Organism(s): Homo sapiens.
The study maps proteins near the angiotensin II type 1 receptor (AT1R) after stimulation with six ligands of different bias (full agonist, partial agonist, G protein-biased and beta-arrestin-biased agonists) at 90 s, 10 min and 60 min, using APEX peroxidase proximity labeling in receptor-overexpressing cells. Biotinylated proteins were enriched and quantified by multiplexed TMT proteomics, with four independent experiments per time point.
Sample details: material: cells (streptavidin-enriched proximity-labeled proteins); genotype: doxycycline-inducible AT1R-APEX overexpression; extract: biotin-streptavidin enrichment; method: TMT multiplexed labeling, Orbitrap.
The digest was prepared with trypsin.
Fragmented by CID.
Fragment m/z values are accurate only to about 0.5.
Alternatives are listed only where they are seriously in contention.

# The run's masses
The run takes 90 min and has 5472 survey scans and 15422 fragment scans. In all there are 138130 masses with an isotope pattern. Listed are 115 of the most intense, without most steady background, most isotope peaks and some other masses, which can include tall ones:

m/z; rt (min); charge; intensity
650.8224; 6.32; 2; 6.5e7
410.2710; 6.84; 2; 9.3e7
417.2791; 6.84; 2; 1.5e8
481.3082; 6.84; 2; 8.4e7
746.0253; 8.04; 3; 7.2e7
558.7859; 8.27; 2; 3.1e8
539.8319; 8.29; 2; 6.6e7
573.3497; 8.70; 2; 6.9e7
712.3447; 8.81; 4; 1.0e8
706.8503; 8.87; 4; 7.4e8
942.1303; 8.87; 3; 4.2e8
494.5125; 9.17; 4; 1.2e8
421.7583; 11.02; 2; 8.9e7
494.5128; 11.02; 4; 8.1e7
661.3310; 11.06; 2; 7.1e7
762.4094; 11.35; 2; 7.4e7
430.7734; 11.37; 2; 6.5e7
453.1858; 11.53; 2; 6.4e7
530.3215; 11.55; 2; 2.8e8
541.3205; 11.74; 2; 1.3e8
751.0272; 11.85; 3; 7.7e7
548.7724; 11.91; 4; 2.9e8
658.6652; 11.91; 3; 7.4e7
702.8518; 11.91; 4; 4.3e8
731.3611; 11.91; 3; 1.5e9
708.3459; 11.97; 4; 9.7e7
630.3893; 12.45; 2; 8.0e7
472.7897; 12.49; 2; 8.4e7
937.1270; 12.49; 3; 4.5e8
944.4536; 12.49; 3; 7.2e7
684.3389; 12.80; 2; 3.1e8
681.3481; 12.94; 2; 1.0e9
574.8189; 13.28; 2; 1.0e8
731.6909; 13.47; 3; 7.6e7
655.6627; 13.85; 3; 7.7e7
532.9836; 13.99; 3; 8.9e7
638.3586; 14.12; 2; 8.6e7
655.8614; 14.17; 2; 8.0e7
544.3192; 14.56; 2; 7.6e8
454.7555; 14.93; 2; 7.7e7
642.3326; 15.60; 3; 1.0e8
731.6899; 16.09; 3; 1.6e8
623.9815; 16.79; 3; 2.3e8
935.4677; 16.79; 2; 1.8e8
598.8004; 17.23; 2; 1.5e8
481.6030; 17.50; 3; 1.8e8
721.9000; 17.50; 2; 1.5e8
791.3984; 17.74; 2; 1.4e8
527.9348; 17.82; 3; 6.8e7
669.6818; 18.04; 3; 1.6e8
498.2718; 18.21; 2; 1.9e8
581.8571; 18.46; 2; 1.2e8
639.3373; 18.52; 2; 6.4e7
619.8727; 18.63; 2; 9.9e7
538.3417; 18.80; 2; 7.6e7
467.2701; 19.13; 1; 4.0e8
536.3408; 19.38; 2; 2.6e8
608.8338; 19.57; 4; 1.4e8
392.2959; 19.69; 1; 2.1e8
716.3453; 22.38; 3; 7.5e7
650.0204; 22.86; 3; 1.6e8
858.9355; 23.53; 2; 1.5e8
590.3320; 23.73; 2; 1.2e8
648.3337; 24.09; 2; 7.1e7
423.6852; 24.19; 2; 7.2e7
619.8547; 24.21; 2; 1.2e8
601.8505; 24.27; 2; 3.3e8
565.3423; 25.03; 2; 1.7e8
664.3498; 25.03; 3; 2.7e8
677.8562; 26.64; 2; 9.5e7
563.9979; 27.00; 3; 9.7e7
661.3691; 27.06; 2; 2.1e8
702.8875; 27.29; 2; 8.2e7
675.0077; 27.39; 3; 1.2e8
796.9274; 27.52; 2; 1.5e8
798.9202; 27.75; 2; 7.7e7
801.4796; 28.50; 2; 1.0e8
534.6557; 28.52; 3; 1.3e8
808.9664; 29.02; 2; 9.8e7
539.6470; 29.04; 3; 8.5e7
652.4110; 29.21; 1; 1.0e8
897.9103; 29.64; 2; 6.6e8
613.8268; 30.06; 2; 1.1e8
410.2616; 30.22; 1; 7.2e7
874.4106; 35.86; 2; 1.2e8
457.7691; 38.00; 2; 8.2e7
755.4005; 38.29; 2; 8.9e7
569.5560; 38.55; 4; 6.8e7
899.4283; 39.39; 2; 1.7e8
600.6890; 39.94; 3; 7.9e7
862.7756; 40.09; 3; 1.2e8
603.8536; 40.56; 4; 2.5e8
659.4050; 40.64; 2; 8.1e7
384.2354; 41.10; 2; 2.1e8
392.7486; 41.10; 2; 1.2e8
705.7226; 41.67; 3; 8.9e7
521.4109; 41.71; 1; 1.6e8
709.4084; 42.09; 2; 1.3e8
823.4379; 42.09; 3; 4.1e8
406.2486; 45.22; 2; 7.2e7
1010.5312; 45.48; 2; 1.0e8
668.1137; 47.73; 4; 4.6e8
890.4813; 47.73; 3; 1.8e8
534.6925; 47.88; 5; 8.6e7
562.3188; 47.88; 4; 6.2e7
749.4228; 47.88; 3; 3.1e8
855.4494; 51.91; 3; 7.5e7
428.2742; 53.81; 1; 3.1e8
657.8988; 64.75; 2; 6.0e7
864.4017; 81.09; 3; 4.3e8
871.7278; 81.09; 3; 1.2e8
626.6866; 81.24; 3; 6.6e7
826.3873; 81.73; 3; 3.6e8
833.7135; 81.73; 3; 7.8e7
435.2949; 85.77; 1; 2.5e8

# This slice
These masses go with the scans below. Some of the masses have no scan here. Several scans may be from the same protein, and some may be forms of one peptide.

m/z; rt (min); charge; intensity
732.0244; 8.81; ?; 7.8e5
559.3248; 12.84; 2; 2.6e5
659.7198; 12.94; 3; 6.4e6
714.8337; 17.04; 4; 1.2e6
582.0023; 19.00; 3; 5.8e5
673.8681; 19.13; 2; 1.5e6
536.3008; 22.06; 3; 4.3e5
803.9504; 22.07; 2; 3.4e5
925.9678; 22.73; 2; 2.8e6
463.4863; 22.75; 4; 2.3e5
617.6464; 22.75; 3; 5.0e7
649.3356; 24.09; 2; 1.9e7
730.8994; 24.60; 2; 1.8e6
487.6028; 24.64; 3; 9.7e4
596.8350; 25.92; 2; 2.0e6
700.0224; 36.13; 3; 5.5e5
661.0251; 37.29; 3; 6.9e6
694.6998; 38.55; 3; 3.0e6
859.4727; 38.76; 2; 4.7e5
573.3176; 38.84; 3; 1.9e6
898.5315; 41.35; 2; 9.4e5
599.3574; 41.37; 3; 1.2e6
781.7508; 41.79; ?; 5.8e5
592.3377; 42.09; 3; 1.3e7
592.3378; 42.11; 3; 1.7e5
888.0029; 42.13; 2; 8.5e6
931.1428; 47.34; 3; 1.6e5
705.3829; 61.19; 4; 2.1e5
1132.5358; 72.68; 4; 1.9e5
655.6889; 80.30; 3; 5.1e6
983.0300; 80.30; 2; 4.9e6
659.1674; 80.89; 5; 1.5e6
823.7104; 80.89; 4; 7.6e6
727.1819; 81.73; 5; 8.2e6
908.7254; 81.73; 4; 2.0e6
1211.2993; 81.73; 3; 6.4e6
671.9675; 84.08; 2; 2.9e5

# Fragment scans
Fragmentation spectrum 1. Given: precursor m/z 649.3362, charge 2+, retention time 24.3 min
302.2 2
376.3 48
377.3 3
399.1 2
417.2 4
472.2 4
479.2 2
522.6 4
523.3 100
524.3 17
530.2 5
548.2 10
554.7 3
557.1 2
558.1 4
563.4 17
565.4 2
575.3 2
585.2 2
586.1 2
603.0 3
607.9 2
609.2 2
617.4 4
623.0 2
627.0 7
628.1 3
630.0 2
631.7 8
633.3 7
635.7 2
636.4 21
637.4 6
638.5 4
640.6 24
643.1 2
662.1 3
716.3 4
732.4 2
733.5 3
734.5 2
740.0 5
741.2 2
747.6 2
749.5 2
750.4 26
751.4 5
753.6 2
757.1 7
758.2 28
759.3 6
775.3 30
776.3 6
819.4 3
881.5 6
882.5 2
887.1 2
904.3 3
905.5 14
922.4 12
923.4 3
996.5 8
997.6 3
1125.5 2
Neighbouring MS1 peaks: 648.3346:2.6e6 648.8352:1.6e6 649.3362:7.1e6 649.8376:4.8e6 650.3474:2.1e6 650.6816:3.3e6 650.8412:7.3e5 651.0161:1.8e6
Match: TAEDMNLFK(tmt) 0.99
Peak annotations:
- 523.3: y2
- 376.3: y1
- 775.3: b7
- 758.2: b7-NH3
- 750.4: y4
- 640.6: prec-H2O^2+
- 636.4: y3
- 524.3: y2 isotope
- 563.4: y7^2+
- 905.5: b8-NH3
- 922.4: b8
- 548.2: b5
- 996.5: y6
- 637.4: y3 isotope
- 759.3: b7-NH3 isotope
- 776.3: b7 isotope
- 881.5: y5
- 530.2: b5-H2O
- 751.4: y4 isotope
- 417.2: b4
- 904.3: b8-H2O
- 662.1: b6
- 377.3: y1 isotope
- 923.4: b8 isotope
- 997.6: y6 isotope
- 733.5: y4-NH3
- 732.4: y4-H2O
- 302.2: b3
- 399.1: b4-H2O
- 882.5: y5 isotope
- 734.5: y4-NH3 isotope

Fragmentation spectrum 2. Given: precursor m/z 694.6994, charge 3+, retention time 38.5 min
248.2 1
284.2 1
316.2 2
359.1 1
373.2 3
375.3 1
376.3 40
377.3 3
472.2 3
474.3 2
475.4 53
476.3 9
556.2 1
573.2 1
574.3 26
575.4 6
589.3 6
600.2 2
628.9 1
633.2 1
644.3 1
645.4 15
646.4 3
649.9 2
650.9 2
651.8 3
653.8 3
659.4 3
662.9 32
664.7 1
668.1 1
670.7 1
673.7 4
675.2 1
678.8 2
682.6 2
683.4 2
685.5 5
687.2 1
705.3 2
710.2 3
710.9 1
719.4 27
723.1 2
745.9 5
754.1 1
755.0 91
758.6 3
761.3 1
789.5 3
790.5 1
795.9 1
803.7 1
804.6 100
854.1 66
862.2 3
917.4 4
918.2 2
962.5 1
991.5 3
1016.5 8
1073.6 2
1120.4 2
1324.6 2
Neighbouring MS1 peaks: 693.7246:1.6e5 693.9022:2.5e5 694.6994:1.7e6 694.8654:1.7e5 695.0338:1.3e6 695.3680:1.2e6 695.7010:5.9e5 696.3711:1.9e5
Match: (tmt)-EMSGDLEEGM(ox)LAVVK(tmt) 0.99
Peak annotations:
- 804.6: b13^2+
- 755.0: b12^2+
- 854.1: b14^2+
- 475.4: y2
- 376.3: y1
- 662.9: b10^2+
- 719.4: b11^2+
- 574.3: y3
- 645.4: y4
- 476.3: y2 isotope
- 589.3: b9^2+
- 575.4: y3 isotope
- 745.9: b12-H2O^2+
- 646.4: y4 isotope
- 710.2: b11-H2O^2+
- 758.6: y5
- 377.3: y1 isotope
- 472.2: b2-H2O
- 653.8: b10-H2O^2+
- 991.5: b7
- 1073.6: y8-H2O

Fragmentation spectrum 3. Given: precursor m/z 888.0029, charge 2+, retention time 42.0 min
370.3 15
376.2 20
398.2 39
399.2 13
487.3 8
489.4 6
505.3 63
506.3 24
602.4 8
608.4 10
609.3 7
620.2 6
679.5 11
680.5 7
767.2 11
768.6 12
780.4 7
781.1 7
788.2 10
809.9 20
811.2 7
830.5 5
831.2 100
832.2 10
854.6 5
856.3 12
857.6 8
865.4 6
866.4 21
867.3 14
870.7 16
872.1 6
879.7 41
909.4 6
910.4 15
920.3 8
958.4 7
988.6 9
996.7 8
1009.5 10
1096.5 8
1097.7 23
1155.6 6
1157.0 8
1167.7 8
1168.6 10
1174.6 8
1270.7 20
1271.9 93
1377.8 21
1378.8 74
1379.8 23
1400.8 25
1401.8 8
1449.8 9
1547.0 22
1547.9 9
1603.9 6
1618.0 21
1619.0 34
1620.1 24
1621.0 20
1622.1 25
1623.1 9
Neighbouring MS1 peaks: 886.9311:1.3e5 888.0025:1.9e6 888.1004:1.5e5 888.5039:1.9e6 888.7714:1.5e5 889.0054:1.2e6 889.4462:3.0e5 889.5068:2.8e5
Match: (tmt)-PAPLATEVFDEK(tmt) 0.99
Peak annotations:
- 505.3: y2
- 398.2: b2
- 506.3: y2 isotope
- 1377.8: y10
- 866.4: y5
- 1270.7: b10
- 376.2: y1
- 370.3: a2
- 867.3: y5 isotope
- 399.2: b2 isotope
- 679.5: b5
- 608.4: b4
- 1167.7: y8
- 602.4: y3-H2O
- 1096.5: y7
- 487.3: y2-H2O
- 780.4: b6
- 1155.6: b9
- 489.4: y6-H2O^2+
- 620.2: y3
- 909.4: b7

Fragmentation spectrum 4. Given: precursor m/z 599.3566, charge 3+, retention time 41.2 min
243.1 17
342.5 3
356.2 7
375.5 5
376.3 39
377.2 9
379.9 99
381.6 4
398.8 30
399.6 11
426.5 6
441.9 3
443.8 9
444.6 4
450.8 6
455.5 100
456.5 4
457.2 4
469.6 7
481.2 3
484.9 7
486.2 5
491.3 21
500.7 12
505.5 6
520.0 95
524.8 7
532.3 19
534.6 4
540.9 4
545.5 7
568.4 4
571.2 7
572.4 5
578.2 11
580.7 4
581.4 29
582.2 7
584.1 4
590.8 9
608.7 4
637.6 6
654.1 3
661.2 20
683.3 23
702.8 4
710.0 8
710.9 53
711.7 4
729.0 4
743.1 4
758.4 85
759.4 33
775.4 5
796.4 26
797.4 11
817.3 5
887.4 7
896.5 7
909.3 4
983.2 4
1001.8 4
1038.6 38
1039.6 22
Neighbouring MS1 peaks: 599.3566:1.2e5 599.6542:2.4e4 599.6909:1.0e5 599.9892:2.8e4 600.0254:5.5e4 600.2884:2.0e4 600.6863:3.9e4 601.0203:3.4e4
Match: (tmt)-DPQILLEPEGVK(tmt) 0.99
Peak annotations:
- 455.5: b6^2+
- 379.9: y5^2+
- 520.0: b7^2+
- 758.4: y5
- 710.9: b11^2+
- 376.3: y1
- 1038.6: b7
- 759.4: y5 isotope
- 398.8: b5^2+
- 796.4: b5
- 683.3: b4
- 1039.6: b7 isotope
- 661.2: y4 or b10^2+
- 532.3: y3
- 500.7: y7^2+
- 797.4: b5 isotope
- 377.2: y1 isotope
- 887.4: y6
- 568.4: b8^2+

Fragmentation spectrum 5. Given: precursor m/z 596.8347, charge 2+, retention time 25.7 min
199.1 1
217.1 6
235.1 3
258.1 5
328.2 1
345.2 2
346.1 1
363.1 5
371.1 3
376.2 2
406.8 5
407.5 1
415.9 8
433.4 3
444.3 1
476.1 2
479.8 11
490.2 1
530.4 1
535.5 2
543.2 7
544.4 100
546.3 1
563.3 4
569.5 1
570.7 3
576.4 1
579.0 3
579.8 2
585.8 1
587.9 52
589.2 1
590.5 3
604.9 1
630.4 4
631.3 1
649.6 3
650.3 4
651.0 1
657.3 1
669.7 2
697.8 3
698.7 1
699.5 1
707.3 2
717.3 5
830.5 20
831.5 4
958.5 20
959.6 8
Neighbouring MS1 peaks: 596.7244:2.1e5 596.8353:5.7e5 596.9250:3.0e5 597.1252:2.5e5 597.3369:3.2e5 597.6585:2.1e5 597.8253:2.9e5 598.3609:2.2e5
Match: (tmt)-LTVSSLQES 0.99
Peak annotations:
- 587.9: prec-H2O^2+
- 958.5: b7
- 830.5: b6
- 959.6: b7 isotope
- 543.2: b3
- 217.1: y2-H2O
- 363.1: y3
- 717.3: b5
- 630.4: b4
- 831.5: b6 isotope
- 650.3: y6
- 563.3: y5
- 235.1: y2
- 345.2: y3-H2O
- 476.1: y4
- 631.3: b4 isotope

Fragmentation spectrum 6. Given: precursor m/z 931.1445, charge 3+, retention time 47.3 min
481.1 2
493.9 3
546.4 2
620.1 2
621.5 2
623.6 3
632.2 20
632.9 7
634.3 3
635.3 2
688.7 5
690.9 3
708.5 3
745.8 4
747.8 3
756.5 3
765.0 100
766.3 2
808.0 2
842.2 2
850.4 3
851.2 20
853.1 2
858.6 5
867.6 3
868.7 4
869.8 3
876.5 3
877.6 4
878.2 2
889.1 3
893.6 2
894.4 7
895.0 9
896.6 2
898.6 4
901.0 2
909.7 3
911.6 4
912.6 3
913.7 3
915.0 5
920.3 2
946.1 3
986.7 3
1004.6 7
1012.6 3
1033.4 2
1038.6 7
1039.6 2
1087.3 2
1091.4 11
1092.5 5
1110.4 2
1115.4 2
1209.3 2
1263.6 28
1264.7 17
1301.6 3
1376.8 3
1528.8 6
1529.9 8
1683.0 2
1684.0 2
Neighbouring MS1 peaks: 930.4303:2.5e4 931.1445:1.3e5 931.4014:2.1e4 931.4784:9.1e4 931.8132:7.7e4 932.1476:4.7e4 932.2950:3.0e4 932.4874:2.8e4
Match: (tmt)-SSDTPSSLSPLNLPGAGSEMEEK(tmt) 0.99
Peak annotations:
- 765.0: b13^2+
- 1263.6: y10
- 851.2: y14^2+
- 632.2: y10^2+
- 1264.7: y10 isotope
- 1091.4: b9 or y8-H2O
- 1529.9: b13 isotope
- 1004.6: b8
- 1038.6: y7
- 1528.8: b13
- 745.8: y12^2+
- 634.3: y3
- 708.5: b12^2+
- 1301.6: b11
- 1376.8: y11
- 1039.6: y7 isotope

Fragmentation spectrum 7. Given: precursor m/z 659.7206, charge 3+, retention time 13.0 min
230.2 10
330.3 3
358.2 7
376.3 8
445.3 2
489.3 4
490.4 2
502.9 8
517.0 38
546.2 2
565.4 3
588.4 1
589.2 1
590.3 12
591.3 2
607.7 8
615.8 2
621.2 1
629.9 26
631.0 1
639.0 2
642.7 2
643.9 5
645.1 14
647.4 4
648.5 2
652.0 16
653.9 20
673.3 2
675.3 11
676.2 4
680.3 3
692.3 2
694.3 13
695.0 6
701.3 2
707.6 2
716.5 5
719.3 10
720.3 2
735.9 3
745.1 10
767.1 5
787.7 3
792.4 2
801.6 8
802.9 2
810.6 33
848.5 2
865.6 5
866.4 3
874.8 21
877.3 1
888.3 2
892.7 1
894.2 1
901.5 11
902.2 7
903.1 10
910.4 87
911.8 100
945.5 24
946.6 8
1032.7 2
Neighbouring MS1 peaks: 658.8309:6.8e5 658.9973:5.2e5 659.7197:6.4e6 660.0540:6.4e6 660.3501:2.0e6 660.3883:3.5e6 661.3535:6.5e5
Match: (tmt)-QSTEK(tmt)PEETLK(tmt) 0.99
Peak annotations:
- 517.0: b5^2+
- 810.6: y10^2+
- 629.9: b7^2+
- 945.5: y6
- 653.9: prec-H2O^3+
- 652.0: y7^2+
- 694.3: b8^2+
- 590.3: y3
- 675.3: b4
- 745.1: b9^2+
- 719.3: y4
- 946.6: y6 isotope
- 376.3: y1
- 716.5: y8^2+
- 767.1: y9^2+
- 489.3: y2
- 676.2: b4 isotope
- 735.9: b9-H2O^2+
- 565.4: b6^2+
- 330.3: a1
- 546.2: b3
- 848.5: y5
- 445.3: b2
- 720.3: y4 isotope
- 1032.7: b5
- 591.3: y3 isotope

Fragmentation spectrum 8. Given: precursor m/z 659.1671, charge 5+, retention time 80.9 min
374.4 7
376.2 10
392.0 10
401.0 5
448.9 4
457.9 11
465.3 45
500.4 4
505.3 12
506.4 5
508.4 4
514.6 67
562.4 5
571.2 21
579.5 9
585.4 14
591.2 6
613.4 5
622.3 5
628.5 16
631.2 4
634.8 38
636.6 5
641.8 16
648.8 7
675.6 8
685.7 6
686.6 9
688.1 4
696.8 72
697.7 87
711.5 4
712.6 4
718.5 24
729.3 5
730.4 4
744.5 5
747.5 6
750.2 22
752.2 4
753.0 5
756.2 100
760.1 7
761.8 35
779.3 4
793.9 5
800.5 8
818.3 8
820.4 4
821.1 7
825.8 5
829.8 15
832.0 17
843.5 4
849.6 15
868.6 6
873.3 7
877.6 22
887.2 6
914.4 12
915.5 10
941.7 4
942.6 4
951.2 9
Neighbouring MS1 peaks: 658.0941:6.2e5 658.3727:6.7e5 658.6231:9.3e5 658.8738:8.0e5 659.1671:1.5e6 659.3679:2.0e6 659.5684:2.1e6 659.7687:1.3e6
Match: (tmt)-VLGETANILETGETLEPAGAHLVLEEK(tmt) 0.99
Peak annotations:
- 756.2: y19^3+
- 696.8: y11^2+
- 514.6: b8^2+
- 761.8: y12^2+
- 641.8: y16^3+
- 628.5: b4
- 829.8: b14^2+
- 914.4: b7
- 505.3: y2
- 376.2: y1
- 579.5: y14^3+
- 800.5: b6
- 868.6: y14^2+
- 747.5: y4
- 506.4: y2 isotope

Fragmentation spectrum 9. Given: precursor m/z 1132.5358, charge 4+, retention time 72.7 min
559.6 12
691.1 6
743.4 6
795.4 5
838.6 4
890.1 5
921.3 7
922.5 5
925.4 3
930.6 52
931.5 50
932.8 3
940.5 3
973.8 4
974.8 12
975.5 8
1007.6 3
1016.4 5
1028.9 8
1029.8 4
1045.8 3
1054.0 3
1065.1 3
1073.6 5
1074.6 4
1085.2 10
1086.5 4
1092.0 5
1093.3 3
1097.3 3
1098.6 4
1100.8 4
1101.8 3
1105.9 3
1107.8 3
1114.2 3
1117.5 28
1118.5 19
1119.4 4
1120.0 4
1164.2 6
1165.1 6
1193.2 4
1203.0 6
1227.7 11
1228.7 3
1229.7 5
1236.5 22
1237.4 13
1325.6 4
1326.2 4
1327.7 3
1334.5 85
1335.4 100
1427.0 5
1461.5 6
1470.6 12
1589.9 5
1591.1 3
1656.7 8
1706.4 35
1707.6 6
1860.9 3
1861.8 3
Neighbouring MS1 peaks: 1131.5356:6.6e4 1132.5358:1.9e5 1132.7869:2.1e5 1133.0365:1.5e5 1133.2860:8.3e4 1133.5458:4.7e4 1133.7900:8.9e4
Match: (tmt)-VEYTPYEEGLHSVDVTYDGSPVPSSPFQ(deam)VPVTEGC(cam)DPSR 0.45; alternatively (tmt)-VEYTPYEEGLHSVDVTYDGSPVPSSPFQVPVTEGC(cam)DPSR isolated at M+1 0.25
Peak annotations for the leading candidate:
- 1334.5: b22^2+
- 1117.5: y10
- 1236.5: b20^2+
- 1118.5: y10 isotope
- 974.8: b15^2+
- 559.6: y10^2+
- 1656.7: b28^2+
- 1028.9: y19^2+
- 921.3: y8
- 691.1: y6
- 1164.2: b18^2+
- 922.5: y8 isotope
- 795.4: y14^2+
- 1861.8: y17 isotope
- 1860.9: y17

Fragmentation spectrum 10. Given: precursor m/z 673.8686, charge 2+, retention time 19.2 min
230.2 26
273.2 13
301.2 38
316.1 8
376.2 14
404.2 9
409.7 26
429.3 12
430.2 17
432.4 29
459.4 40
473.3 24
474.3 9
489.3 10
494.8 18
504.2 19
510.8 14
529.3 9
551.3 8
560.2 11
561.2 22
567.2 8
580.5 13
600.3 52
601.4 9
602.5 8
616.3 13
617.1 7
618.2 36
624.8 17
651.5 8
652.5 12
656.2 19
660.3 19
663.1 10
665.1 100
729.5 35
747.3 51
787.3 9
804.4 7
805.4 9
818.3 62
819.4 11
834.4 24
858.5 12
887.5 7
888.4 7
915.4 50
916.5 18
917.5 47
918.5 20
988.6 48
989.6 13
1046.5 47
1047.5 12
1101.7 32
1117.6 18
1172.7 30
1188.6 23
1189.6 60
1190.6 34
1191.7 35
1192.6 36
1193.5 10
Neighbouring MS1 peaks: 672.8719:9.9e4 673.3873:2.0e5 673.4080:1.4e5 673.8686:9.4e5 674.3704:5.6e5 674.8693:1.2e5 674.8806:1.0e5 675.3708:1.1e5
Match: (tmt)-EAGLWSDALR 0.98
Peak annotations:
- 665.1: prec-H2O^2+
- 600.3: b4
- 747.3: y6
- 988.6: y9
- 917.5: y8
- 459.4: a3 or y8^2+
- 1172.7: b9
- 561.2: y5
- 918.5: y8 isotope
- 494.8: y9^2+
- 430.2: b2
- 989.6: y9 isotope
- 601.4: b4 isotope

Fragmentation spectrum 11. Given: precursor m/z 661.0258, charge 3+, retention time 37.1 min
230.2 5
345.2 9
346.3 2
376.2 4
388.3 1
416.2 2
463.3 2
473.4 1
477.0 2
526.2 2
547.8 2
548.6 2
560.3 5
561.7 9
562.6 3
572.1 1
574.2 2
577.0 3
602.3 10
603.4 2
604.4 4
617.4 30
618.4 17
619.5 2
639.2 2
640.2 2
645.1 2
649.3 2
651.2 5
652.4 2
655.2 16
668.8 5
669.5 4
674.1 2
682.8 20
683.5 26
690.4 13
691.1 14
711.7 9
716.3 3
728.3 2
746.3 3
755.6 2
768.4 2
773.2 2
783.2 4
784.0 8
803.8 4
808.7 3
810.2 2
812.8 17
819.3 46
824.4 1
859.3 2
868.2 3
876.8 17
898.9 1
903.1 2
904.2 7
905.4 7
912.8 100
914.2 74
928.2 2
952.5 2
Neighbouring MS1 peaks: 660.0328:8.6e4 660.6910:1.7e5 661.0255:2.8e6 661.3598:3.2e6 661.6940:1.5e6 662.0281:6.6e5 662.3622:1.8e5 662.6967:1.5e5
Match: unassigned

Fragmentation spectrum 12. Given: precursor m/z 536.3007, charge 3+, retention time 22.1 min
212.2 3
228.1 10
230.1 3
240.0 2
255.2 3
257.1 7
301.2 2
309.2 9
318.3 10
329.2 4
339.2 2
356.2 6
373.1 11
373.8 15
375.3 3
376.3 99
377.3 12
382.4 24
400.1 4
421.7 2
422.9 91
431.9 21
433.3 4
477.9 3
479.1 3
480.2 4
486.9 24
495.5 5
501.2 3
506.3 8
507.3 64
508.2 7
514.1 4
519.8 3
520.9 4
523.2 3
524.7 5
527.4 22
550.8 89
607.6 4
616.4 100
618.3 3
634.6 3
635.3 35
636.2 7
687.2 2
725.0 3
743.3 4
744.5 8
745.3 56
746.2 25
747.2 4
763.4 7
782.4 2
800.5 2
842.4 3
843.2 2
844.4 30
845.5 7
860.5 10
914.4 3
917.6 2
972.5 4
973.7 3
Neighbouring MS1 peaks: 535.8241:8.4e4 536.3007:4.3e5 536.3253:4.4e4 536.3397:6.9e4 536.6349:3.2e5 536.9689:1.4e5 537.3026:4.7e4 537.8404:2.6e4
Match: (tmt)-ADSLEVQQMK(tmt) 0.99
Peak annotations:
- 616.4: b9^2+
- 376.3: y1
- 422.9: b6^2+
- 550.8: b8^2+
- 507.3: y2
- 745.3: b5
- 635.3: y3
- 844.4: b6
- 746.2: b5 isotope
- 382.4: y4^2+
- 486.9: b7^2+
- 431.9: y5^2+
- 377.3: y1 isotope
- 373.1: b5^2+
- 318.3: y3^2+
- 309.2: b4^2+ or y3-H2O^2+
- 508.2: y2 isotope
- 636.2: y3 isotope
- 763.4: y4
- 845.5: b6 isotope
- 972.5: b7
- 618.3: y3-NH3
- 301.2: b1

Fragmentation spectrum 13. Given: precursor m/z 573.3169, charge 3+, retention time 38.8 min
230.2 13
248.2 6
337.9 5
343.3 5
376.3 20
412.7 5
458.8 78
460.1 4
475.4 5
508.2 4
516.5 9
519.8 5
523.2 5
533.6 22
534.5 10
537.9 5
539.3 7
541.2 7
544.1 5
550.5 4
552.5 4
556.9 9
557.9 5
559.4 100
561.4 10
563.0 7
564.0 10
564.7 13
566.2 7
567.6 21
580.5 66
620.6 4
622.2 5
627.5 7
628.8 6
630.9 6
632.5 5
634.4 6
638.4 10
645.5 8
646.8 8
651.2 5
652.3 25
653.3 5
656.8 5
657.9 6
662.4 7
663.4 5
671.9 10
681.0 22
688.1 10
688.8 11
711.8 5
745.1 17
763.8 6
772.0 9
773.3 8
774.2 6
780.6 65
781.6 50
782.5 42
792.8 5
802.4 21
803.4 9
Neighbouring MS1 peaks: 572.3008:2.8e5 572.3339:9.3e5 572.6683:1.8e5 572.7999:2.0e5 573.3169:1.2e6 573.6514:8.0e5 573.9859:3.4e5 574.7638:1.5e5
Match: (tmt)-ITDNELELYK(tmt), carrying a sodium ion in place of a proton (+21.982 Da) at an undetermined site 0.90
Peak annotations:
- 559.4: b3
- 458.8: y5^2+
- 580.5: y7^2+
- 652.3: y3
- 533.6: b7^2+
- 802.4: b5
- 567.6: prec-H2O^3+
- 376.3: y1
- 688.8: y9^2+
- 671.9: b9^2+
- 539.3: y2
- 653.3: y3 isotope
- 343.3: b1

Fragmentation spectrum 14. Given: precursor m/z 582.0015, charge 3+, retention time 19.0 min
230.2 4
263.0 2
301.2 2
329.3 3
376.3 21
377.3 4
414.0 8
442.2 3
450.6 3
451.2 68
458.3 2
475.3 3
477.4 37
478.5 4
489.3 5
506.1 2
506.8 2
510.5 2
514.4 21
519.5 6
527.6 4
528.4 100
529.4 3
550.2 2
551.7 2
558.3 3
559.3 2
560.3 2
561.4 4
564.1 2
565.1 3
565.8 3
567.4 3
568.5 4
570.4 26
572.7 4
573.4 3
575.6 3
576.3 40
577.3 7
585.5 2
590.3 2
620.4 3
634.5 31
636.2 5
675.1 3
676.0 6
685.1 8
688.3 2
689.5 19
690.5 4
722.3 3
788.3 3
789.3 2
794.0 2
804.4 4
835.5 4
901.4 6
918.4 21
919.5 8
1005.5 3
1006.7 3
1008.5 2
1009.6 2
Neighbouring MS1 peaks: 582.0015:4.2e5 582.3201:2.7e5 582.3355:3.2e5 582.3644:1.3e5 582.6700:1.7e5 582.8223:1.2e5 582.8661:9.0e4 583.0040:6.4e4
Match: (tmt)-VEETTEHLVTK(tmt) 0.99
Peak annotations:
- 528.4: b7^2+
- 477.4: y2
- 634.5: b9^2+
- 570.4: y8-H2O^2+ or b3-NH3
- 376.3: y1
- 918.4: b6
- 689.5: y4
- 685.1: b10^2+
- 919.5: b6 isotope
- 414.0: y5^2+
- 377.3: y1 isotope
- 690.5: y4 isotope
- 329.3: b1
- 558.3: y3-H2O
- 688.3: b4
- 458.3: b2

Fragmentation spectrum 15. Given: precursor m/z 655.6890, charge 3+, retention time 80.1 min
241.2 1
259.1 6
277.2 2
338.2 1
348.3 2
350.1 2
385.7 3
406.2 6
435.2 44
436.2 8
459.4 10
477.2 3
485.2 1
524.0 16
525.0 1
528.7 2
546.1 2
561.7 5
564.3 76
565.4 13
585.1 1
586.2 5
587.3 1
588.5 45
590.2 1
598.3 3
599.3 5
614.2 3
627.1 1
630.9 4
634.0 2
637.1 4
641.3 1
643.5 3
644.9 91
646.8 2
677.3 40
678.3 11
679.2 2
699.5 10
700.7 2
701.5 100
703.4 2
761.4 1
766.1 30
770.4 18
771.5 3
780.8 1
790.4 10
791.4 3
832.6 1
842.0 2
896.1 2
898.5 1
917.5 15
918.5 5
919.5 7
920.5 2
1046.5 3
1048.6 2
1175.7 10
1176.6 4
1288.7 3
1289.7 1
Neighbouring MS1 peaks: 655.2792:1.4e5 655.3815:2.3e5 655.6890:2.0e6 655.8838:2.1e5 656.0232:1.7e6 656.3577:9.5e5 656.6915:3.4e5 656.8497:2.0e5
Match: (tmt)-ENIIAFEEIIEPYR 0.99
Peak annotations:
- 701.5: b10^2+
- 644.9: b9^2+
- 564.3: y4
- 588.5: b8^2+
- 435.2: y3
- 677.3: y5
- 766.1: b11^2+
- 770.4: b5
- 524.0: b7^2+
- 917.5: b6
- 565.4: y4 isotope
- 678.3: y5 isotope
- 1175.7: b8
- 699.5: b4
- 790.4: y6
- 459.4: b6^2+
- 436.2: y3 isotope
- 919.5: y7
- 918.5: b6 isotope
- 586.2: b3
- 1176.6: b8 isotope
- 598.3: y9^2+
- 791.4: y6 isotope
- 385.7: b5^2+
- 771.5: b5 isotope
- 1288.7: b9
- 1046.5: b7
- 896.1: b13^2+
- 700.7: b4 isotope
- 920.5: y7 isotope
- 1289.7: b9 isotope
- 587.3: b3 isotope

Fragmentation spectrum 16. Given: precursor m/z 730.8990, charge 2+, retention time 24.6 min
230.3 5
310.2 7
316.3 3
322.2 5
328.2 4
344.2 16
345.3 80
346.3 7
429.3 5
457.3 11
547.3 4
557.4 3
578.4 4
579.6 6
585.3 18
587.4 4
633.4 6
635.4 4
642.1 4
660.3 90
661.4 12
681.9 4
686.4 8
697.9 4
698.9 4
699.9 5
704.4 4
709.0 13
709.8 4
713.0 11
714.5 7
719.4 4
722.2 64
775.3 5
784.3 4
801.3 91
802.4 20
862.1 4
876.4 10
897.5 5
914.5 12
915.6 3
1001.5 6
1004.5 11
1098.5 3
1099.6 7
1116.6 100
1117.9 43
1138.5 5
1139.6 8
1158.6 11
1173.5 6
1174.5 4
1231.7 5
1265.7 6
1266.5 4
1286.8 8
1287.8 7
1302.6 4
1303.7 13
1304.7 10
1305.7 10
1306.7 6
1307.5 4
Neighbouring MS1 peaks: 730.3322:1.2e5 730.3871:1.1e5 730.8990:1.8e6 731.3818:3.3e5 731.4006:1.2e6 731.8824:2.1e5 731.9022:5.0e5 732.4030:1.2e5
Match: (tmt)-NLQTDLSDGLR 0.99
Peak annotations:
- 1116.6: b8
- 801.3: b5
- 660.3: y6
- 345.3: y3
- 722.2: prec-H2O^2+
- 802.4: b5 isotope
- 585.3: b3
- 344.2: b1
- 661.4: y6 isotope
- 914.5: b6
- 457.3: b2
- 1004.5: y9
- 876.4: y8
- 1286.8: b10
- 686.4: b4
- 1287.8: b10 isotope
- 1001.5: b7
- 1173.5: b9
- 429.3: a2
- 775.3: y7
- 897.5: b6-NH3
- 547.3: y5
- 784.3: b5-NH3
- 328.2: y3-NH3
- 1174.5: b9 isotope
- 915.6: b6 isotope
- 1098.5: b8-H2O
- 316.3: a1
- 557.4: a3

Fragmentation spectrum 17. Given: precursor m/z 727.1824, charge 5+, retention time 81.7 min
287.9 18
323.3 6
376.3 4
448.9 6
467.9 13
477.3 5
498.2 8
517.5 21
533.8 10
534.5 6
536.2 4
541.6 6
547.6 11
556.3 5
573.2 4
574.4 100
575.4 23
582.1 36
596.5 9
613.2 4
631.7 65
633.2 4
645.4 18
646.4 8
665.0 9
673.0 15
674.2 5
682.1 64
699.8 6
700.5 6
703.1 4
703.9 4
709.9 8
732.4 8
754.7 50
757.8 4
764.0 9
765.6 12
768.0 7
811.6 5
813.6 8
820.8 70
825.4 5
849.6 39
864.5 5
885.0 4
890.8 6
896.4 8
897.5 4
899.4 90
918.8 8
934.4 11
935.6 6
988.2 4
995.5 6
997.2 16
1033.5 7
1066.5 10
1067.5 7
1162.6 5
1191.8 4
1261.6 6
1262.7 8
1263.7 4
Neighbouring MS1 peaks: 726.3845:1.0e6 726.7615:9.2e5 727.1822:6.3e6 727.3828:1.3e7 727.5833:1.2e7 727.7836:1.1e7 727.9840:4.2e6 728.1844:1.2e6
Match: (tmt)-EEGPYEVEVTYDGVPVPGSPFPLEAVAPTK(tmt) 0.90
Peak annotations:
- 574.4: y3
- 820.8: y14^2+ or b12^2+
- 682.1: b10^2+
- 849.6: b13^2+
- 582.1: b8^2+
- 575.4: y3 isotope
- 645.4: y4
- 287.9: y3^2+
- 467.9: b6^2+
- 934.4: b6
- 918.8: y16^2+
- 646.4: y4 isotope
- 1033.5: b7
- 1261.6: b9
- 935.6: b6 isotope
- 323.3: y4^2+
- 477.3: y2
- 556.3: y3-H2O
- 1162.6: b8
- 376.3: y1

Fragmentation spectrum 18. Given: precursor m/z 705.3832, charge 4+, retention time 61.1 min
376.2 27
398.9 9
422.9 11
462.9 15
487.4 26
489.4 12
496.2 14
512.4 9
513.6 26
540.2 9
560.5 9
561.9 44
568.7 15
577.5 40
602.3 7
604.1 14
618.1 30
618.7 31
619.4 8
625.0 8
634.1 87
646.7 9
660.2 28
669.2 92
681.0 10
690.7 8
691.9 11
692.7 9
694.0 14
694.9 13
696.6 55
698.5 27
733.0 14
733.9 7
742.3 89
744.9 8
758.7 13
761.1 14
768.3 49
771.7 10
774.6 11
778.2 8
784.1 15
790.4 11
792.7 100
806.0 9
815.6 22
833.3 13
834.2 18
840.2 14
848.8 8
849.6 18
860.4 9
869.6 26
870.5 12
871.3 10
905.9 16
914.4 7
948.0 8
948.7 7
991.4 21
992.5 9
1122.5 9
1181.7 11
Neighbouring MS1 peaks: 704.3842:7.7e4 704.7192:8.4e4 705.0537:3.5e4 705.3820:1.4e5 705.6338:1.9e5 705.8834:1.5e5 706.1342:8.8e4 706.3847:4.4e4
Match: (tmt)-TEETATEMLTSELQTQAHVIK(tmt) 0.90
Peak annotations:
- 792.7: y12^2+
- 669.2: b10^2+
- 742.3: y11^2+
- 634.1: y9^2+
- 561.9: b8^2+
- 577.5: y8^2+
- 698.5: y10^2+
- 376.2: y1
- 991.4: b7
- 462.9: y6^2+
- 833.3: b13^2+
- 489.4: y2
- 992.5: b7 isotope
- 398.9: y5^2+
- 1122.5: b8
- 948.0: b15^2+
- 848.8: y13^2+
- 914.4: y14^2+

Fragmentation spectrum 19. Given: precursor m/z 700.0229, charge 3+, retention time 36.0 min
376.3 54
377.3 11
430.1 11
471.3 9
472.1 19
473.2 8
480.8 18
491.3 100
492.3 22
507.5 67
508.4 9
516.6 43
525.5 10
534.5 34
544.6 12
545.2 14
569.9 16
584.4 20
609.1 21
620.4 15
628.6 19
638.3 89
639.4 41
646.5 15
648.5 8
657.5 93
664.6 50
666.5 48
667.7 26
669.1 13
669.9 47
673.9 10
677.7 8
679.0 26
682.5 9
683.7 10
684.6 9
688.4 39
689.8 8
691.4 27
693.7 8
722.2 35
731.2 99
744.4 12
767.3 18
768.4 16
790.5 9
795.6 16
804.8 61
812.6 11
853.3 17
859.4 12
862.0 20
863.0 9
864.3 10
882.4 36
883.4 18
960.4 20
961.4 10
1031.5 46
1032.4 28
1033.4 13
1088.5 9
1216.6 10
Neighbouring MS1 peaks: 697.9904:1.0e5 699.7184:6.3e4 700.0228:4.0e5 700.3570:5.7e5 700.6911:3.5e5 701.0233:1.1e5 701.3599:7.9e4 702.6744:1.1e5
Match: (tmt)-LQLC(cam)DTAGQDEFDK(tmt) 0.99
Peak annotations:
- 491.3: y2
- 731.2: b11^2+
- 657.5: b10-H2O^2+
- 638.3: y3
- 507.5: b7-H2O^2+
- 804.8: b12^2+
- 376.3: y1
- 666.5: b10^2+
- 1031.5: b7
- 516.6: b7^2+
- 639.4: y3 isotope
- 882.4: y5
- 534.5: y7^2+
- 1032.4: b7 isotope
- 492.3: y2 isotope
- 609.1: b9^2+
- 584.4: b3
- 960.4: b6
- 862.0: b13^2+
- 767.3: y4
- 883.4: y5 isotope
- 795.6: b12-H2O^2+
- 569.9: y8^2+
- 620.4: y9^2+ or y3-H2O
- 545.2: b8^2+
- 744.4: b4
- 859.4: b5
- 377.3: y1 isotope
- 1216.6: b9
- 961.4: b6 isotope
- 471.3: b2
- 1088.5: b8
- 677.7: y10^2+

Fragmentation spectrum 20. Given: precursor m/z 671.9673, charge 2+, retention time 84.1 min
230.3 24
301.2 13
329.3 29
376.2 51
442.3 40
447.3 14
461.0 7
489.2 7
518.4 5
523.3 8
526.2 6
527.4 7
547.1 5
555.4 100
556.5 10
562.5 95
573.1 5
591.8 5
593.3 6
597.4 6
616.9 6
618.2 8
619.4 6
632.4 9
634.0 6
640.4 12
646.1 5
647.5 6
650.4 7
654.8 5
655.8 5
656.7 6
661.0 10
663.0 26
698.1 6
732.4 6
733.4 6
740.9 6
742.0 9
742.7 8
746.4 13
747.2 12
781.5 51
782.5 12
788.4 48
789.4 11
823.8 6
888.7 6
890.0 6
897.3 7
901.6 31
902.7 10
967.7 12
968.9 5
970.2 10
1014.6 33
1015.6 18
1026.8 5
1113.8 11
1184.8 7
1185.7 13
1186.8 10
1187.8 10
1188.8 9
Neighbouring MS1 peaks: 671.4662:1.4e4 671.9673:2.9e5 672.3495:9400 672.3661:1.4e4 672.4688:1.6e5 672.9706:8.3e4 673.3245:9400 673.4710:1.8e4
Match: (tmt)-VLLLLWK(tmt) 0.95
Peak annotations:
- 555.4: b3
- 562.5: y2
- 781.5: b5
- 376.2: y1
- 788.4: y4
- 442.3: b2
- 1014.6: y6
- 901.6: y5
- 329.3: b1
- 663.0: prec-H2O^2+
- 1015.6: y6 isotope
- 301.2: a1
- 967.7: b6
- 782.5: b5 isotope
- 789.4: y4 isotope
- 556.5: b3 isotope
- 902.7: y5 isotope
- 650.4: b4-H2O
- 527.4: a3
- 968.9: b6 isotope

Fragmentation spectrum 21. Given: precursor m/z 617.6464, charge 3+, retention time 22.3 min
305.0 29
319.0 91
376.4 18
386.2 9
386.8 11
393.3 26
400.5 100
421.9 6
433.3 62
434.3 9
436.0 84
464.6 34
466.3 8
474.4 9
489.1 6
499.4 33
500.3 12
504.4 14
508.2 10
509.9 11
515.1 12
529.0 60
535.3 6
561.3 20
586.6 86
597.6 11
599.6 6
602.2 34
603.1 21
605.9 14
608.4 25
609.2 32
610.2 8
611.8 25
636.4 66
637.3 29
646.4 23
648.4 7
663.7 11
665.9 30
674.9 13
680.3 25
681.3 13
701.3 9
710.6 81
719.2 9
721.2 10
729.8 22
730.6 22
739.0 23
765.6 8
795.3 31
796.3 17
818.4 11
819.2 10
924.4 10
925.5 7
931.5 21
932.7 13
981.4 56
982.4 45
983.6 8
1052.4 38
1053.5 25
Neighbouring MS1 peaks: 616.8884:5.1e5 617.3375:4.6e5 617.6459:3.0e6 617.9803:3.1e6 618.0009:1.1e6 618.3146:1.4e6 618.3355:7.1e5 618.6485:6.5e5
Match: (tmt)-VIGHYAGEDATDAFR 0.99
Peak annotations:
- 400.5: b5^2+
- 319.0: b4^2+
- 586.6: b9^2+
- 436.0: b6^2+
- 636.4: b4
- 529.0: b8^2+
- 981.4: y9
- 1052.4: y10
- 464.6: b7^2+
- 499.4: b3
- 609.2: y5
- 795.3: y7
- 637.3: b4 isotope
- 393.3: y3
- 680.3: y6
- 1053.5: y10 isotope
- 611.8: prec-H2O^3+
- 608.4: y11^2+ or a4
- 729.8: b12^2+
- 796.3: y7 isotope
- 681.3: y6 isotope
- 500.3: b3 isotope
- 508.2: y4
- 924.4: y8
- 765.6: b13^2+
- 610.2: y5 isotope
- 925.5: y8 isotope

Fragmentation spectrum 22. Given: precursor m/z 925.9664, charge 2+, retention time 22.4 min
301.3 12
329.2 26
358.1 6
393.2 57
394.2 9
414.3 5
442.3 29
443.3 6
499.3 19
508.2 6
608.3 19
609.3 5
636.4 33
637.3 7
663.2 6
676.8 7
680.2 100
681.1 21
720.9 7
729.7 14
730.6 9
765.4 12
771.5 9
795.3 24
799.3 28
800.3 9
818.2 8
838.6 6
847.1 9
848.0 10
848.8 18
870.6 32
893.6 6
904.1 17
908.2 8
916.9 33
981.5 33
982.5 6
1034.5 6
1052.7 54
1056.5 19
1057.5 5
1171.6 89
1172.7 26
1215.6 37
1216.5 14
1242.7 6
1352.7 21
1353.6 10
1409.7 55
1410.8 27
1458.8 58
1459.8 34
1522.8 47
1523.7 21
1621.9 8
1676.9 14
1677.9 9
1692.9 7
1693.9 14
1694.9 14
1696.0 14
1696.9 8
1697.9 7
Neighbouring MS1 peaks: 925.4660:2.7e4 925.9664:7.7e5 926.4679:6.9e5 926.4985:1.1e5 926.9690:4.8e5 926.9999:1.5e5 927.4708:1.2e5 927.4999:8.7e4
The same neutral mass as scan 21, at another charge and at about the same time. The peaks in common include that scan's b4, b13^2+, y3, y4, y6, y7, y9 and y10.
Match: (tmt)-VIGHYAGEDATDAFR 0.99
Peak annotations:
- 680.2: y6
- 1171.6: b9
- 1458.8: b12
- 393.2: y3
- 1409.7: y13
- 1052.7: y10
- 1522.8: y14
- 1215.6: y11
- 1459.8: b12 isotope
- 916.9: prec-H2O^2+
- 981.5: y9
- 636.4: b4
- 870.6: b6
- 442.3: b2
- 799.3: b5
- 1410.8: y13 isotope
- 329.2: b1
- 1172.7: b9 isotope
- 795.3: y7
- 1352.7: y12
- 1523.7: y14 isotope
- 681.1: y6 isotope
- 1056.5: b8
- 608.3: a4 or y11^2+
- 499.3: b3
- 1676.9: b14
- 1216.5: y11 isotope
- 765.4: b13^2+
- 301.3: a1
- 1353.6: y12 isotope
- 800.3: b5 isotope
- 394.2: y3 isotope
- 1677.9: b14 isotope
- 771.5: a5
- 637.3: b4 isotope
- 676.8: y12^2+
- 508.2: y4
- 982.5: y9 isotope
- 663.2: y6-NH3
- 1242.7: b10
- 443.3: b2 isotope
- 1034.5: y10-H2O
- 414.3: a2
- 1057.5: b8 isotope

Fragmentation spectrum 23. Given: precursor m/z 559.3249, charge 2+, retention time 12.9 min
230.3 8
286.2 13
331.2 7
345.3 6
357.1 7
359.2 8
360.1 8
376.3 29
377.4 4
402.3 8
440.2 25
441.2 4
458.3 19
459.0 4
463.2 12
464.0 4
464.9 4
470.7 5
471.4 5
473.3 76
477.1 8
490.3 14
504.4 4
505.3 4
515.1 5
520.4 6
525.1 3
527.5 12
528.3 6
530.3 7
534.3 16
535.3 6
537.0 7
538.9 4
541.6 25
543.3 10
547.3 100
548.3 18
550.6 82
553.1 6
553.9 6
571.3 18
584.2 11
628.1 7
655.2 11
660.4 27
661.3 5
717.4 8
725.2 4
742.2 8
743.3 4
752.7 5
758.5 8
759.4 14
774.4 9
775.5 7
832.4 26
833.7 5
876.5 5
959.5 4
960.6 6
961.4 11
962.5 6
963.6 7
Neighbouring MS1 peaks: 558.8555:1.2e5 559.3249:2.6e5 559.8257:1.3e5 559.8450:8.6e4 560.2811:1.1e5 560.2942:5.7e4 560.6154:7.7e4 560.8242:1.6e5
Match: TALGDIGNK(tmt) 0.99
Peak annotations:
- 547.3: y3
- 550.6: prec-H2O^2+
- 473.3: y7^2+
- 376.3: y1
- 660.4: y4
- 832.4: y6
- 440.2: b5-H2O
- 458.3: b5
- 571.3: b6
- 548.3: y3 isotope
- 490.3: y2
- 286.2: b3
- 543.3: a6
- 359.2: y1-NH3
- 530.3: y3-NH3
- 661.3: y4 isotope
- 377.4: y1 isotope
- 441.2: b5-H2O isotope

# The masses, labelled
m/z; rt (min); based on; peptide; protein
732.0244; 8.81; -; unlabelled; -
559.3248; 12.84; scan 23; TALGDIGNK(tmt); CCNB1
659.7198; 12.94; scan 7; (tmt)-QSTEK(tmt)PEETLK(tmt); AKAP12
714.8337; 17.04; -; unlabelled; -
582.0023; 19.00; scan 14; (tmt)-VEETTEHLVTK(tmt); KIF11
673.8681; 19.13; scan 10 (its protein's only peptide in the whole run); (tmt)-EAGLWSDALR; IFT172 (rests on one peptide)
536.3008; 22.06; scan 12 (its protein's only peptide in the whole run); (tmt)-ADSLEVQQMK(tmt); NF2 (rests on one peptide)
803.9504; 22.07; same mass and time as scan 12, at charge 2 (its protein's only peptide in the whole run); (tmt)-ADSLEVQQMK(tmt); NF2 (rests on one peptide)
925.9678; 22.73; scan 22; (tmt)-VIGHYAGEDATDAFR; FADS2
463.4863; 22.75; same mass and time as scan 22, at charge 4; (tmt)-VIGHYAGEDATDAFR; FADS2
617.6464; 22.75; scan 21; (tmt)-VIGHYAGEDATDAFR; FADS2
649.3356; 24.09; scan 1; TAEDMNLFK(tmt); FADS2
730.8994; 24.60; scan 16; (tmt)-NLQTDLSDGLR; FLNA (or a close relative)
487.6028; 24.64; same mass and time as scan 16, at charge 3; (tmt)-NLQTDLSDGLR; FLNA (or a close relative)
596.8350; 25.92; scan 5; (tmt)-LTVSSLQES; FLNA
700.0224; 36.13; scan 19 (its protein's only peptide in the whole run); (tmt)-LQLC(cam)DTAGQDEFDK(tmt); RHOU (rests on one peptide)
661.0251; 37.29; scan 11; unlabelled; -
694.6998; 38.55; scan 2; (tmt)-EMSGDLEEGM(ox)LAVVK(tmt); ANXA11
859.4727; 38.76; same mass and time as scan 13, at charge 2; (tmt)-ITDNELELYK(tmt), carrying a sodium ion in place of a proton (+21.982 Da) at an undetermined site; SLC12A2
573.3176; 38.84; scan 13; (tmt)-ITDNELELYK(tmt) plus a sodium ion in place of a proton (+21.982 Da), site not determined; SLC12A2
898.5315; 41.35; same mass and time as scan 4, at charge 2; (tmt)-DPQILLEPEGVK(tmt); FRS2
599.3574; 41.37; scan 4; (tmt)-DPQILLEPEGVK(tmt); FRS2
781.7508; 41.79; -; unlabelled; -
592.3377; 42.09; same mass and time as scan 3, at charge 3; (tmt)-PAPLATEVFDEK(tmt); AKAP12
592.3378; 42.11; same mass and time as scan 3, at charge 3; (tmt)-PAPLATEVFDEK(tmt); AKAP12
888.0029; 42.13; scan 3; (tmt)-PAPLATEVFDEK(tmt); AKAP12
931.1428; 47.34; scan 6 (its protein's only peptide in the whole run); (tmt)-SSDTPSSLSPLNLPGAGSEMEEK(tmt); CRACD (rests on one peptide)
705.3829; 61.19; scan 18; (tmt)-TEETATEMLTSELQTQAHVIK(tmt); AKAP12
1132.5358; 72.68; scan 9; (tmt)-VEYTPYEEGLHSVDVTYDGSPVPSSPFQ(deam)VPVTEGC(cam)DPSR (only a guess); FLNA, if the peptide is right
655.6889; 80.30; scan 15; (tmt)-ENIIAFEEIIEPYR; SLC12A2
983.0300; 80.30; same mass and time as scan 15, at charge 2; (tmt)-ENIIAFEEIIEPYR; SLC12A2
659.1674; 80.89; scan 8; (tmt)-VLGETANILETGETLEPAGAHLVLEEK(tmt); AKAP12
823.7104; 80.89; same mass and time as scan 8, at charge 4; (tmt)-VLGETANILETGETLEPAGAHLVLEEK(tmt); AKAP12
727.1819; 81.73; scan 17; (tmt)-EEGPYEVEVTYDGVPVPGSPFPLEAVAPTK(tmt); FLNA
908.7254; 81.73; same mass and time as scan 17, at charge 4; (tmt)-EEGPYEVEVTYDGVPVPGSPFPLEAVAPTK(tmt); FLNA
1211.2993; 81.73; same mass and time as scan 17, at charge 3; (tmt)-EEGPYEVEVTYDGVPVPGSPFPLEAVAPTK(tmt); FLNA
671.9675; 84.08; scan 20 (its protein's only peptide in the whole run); (tmt)-VLLLLWK(tmt); STRIP1 (or a close relative) (rests on one peptide)

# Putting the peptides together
- Scans 1, 21 and 22: 2 peptides of Acyl-CoA 6-desaturase (FADS2, O95864). These scans cover residues 59-73 and 119-127 of its 444 residues.
- Scans 3, 7, 8 and 18: 4 peptides of A-kinase anchor protein 12 (AKAP12, Q02952). These scans cover residues 234-244, 396-407, 1430-1456 and 1564-1584 of its 1782 residues.
- Scans 5, 16 and 17: 3 peptides of Filamin-A (FLNA, P21333). These scans cover residues 66-76, 1037-1066 and 2335-2343 of its 2647 residues. 1 of the peptides could also come from a close relative. Scan 9 may belong here too.
- Scans 13 and 15: 2 peptides of Solute carrier family 12 member 2 (SLC12A2, P55011). These scans cover residues 1099-1112 and 1134-1143 of its 1212 residues.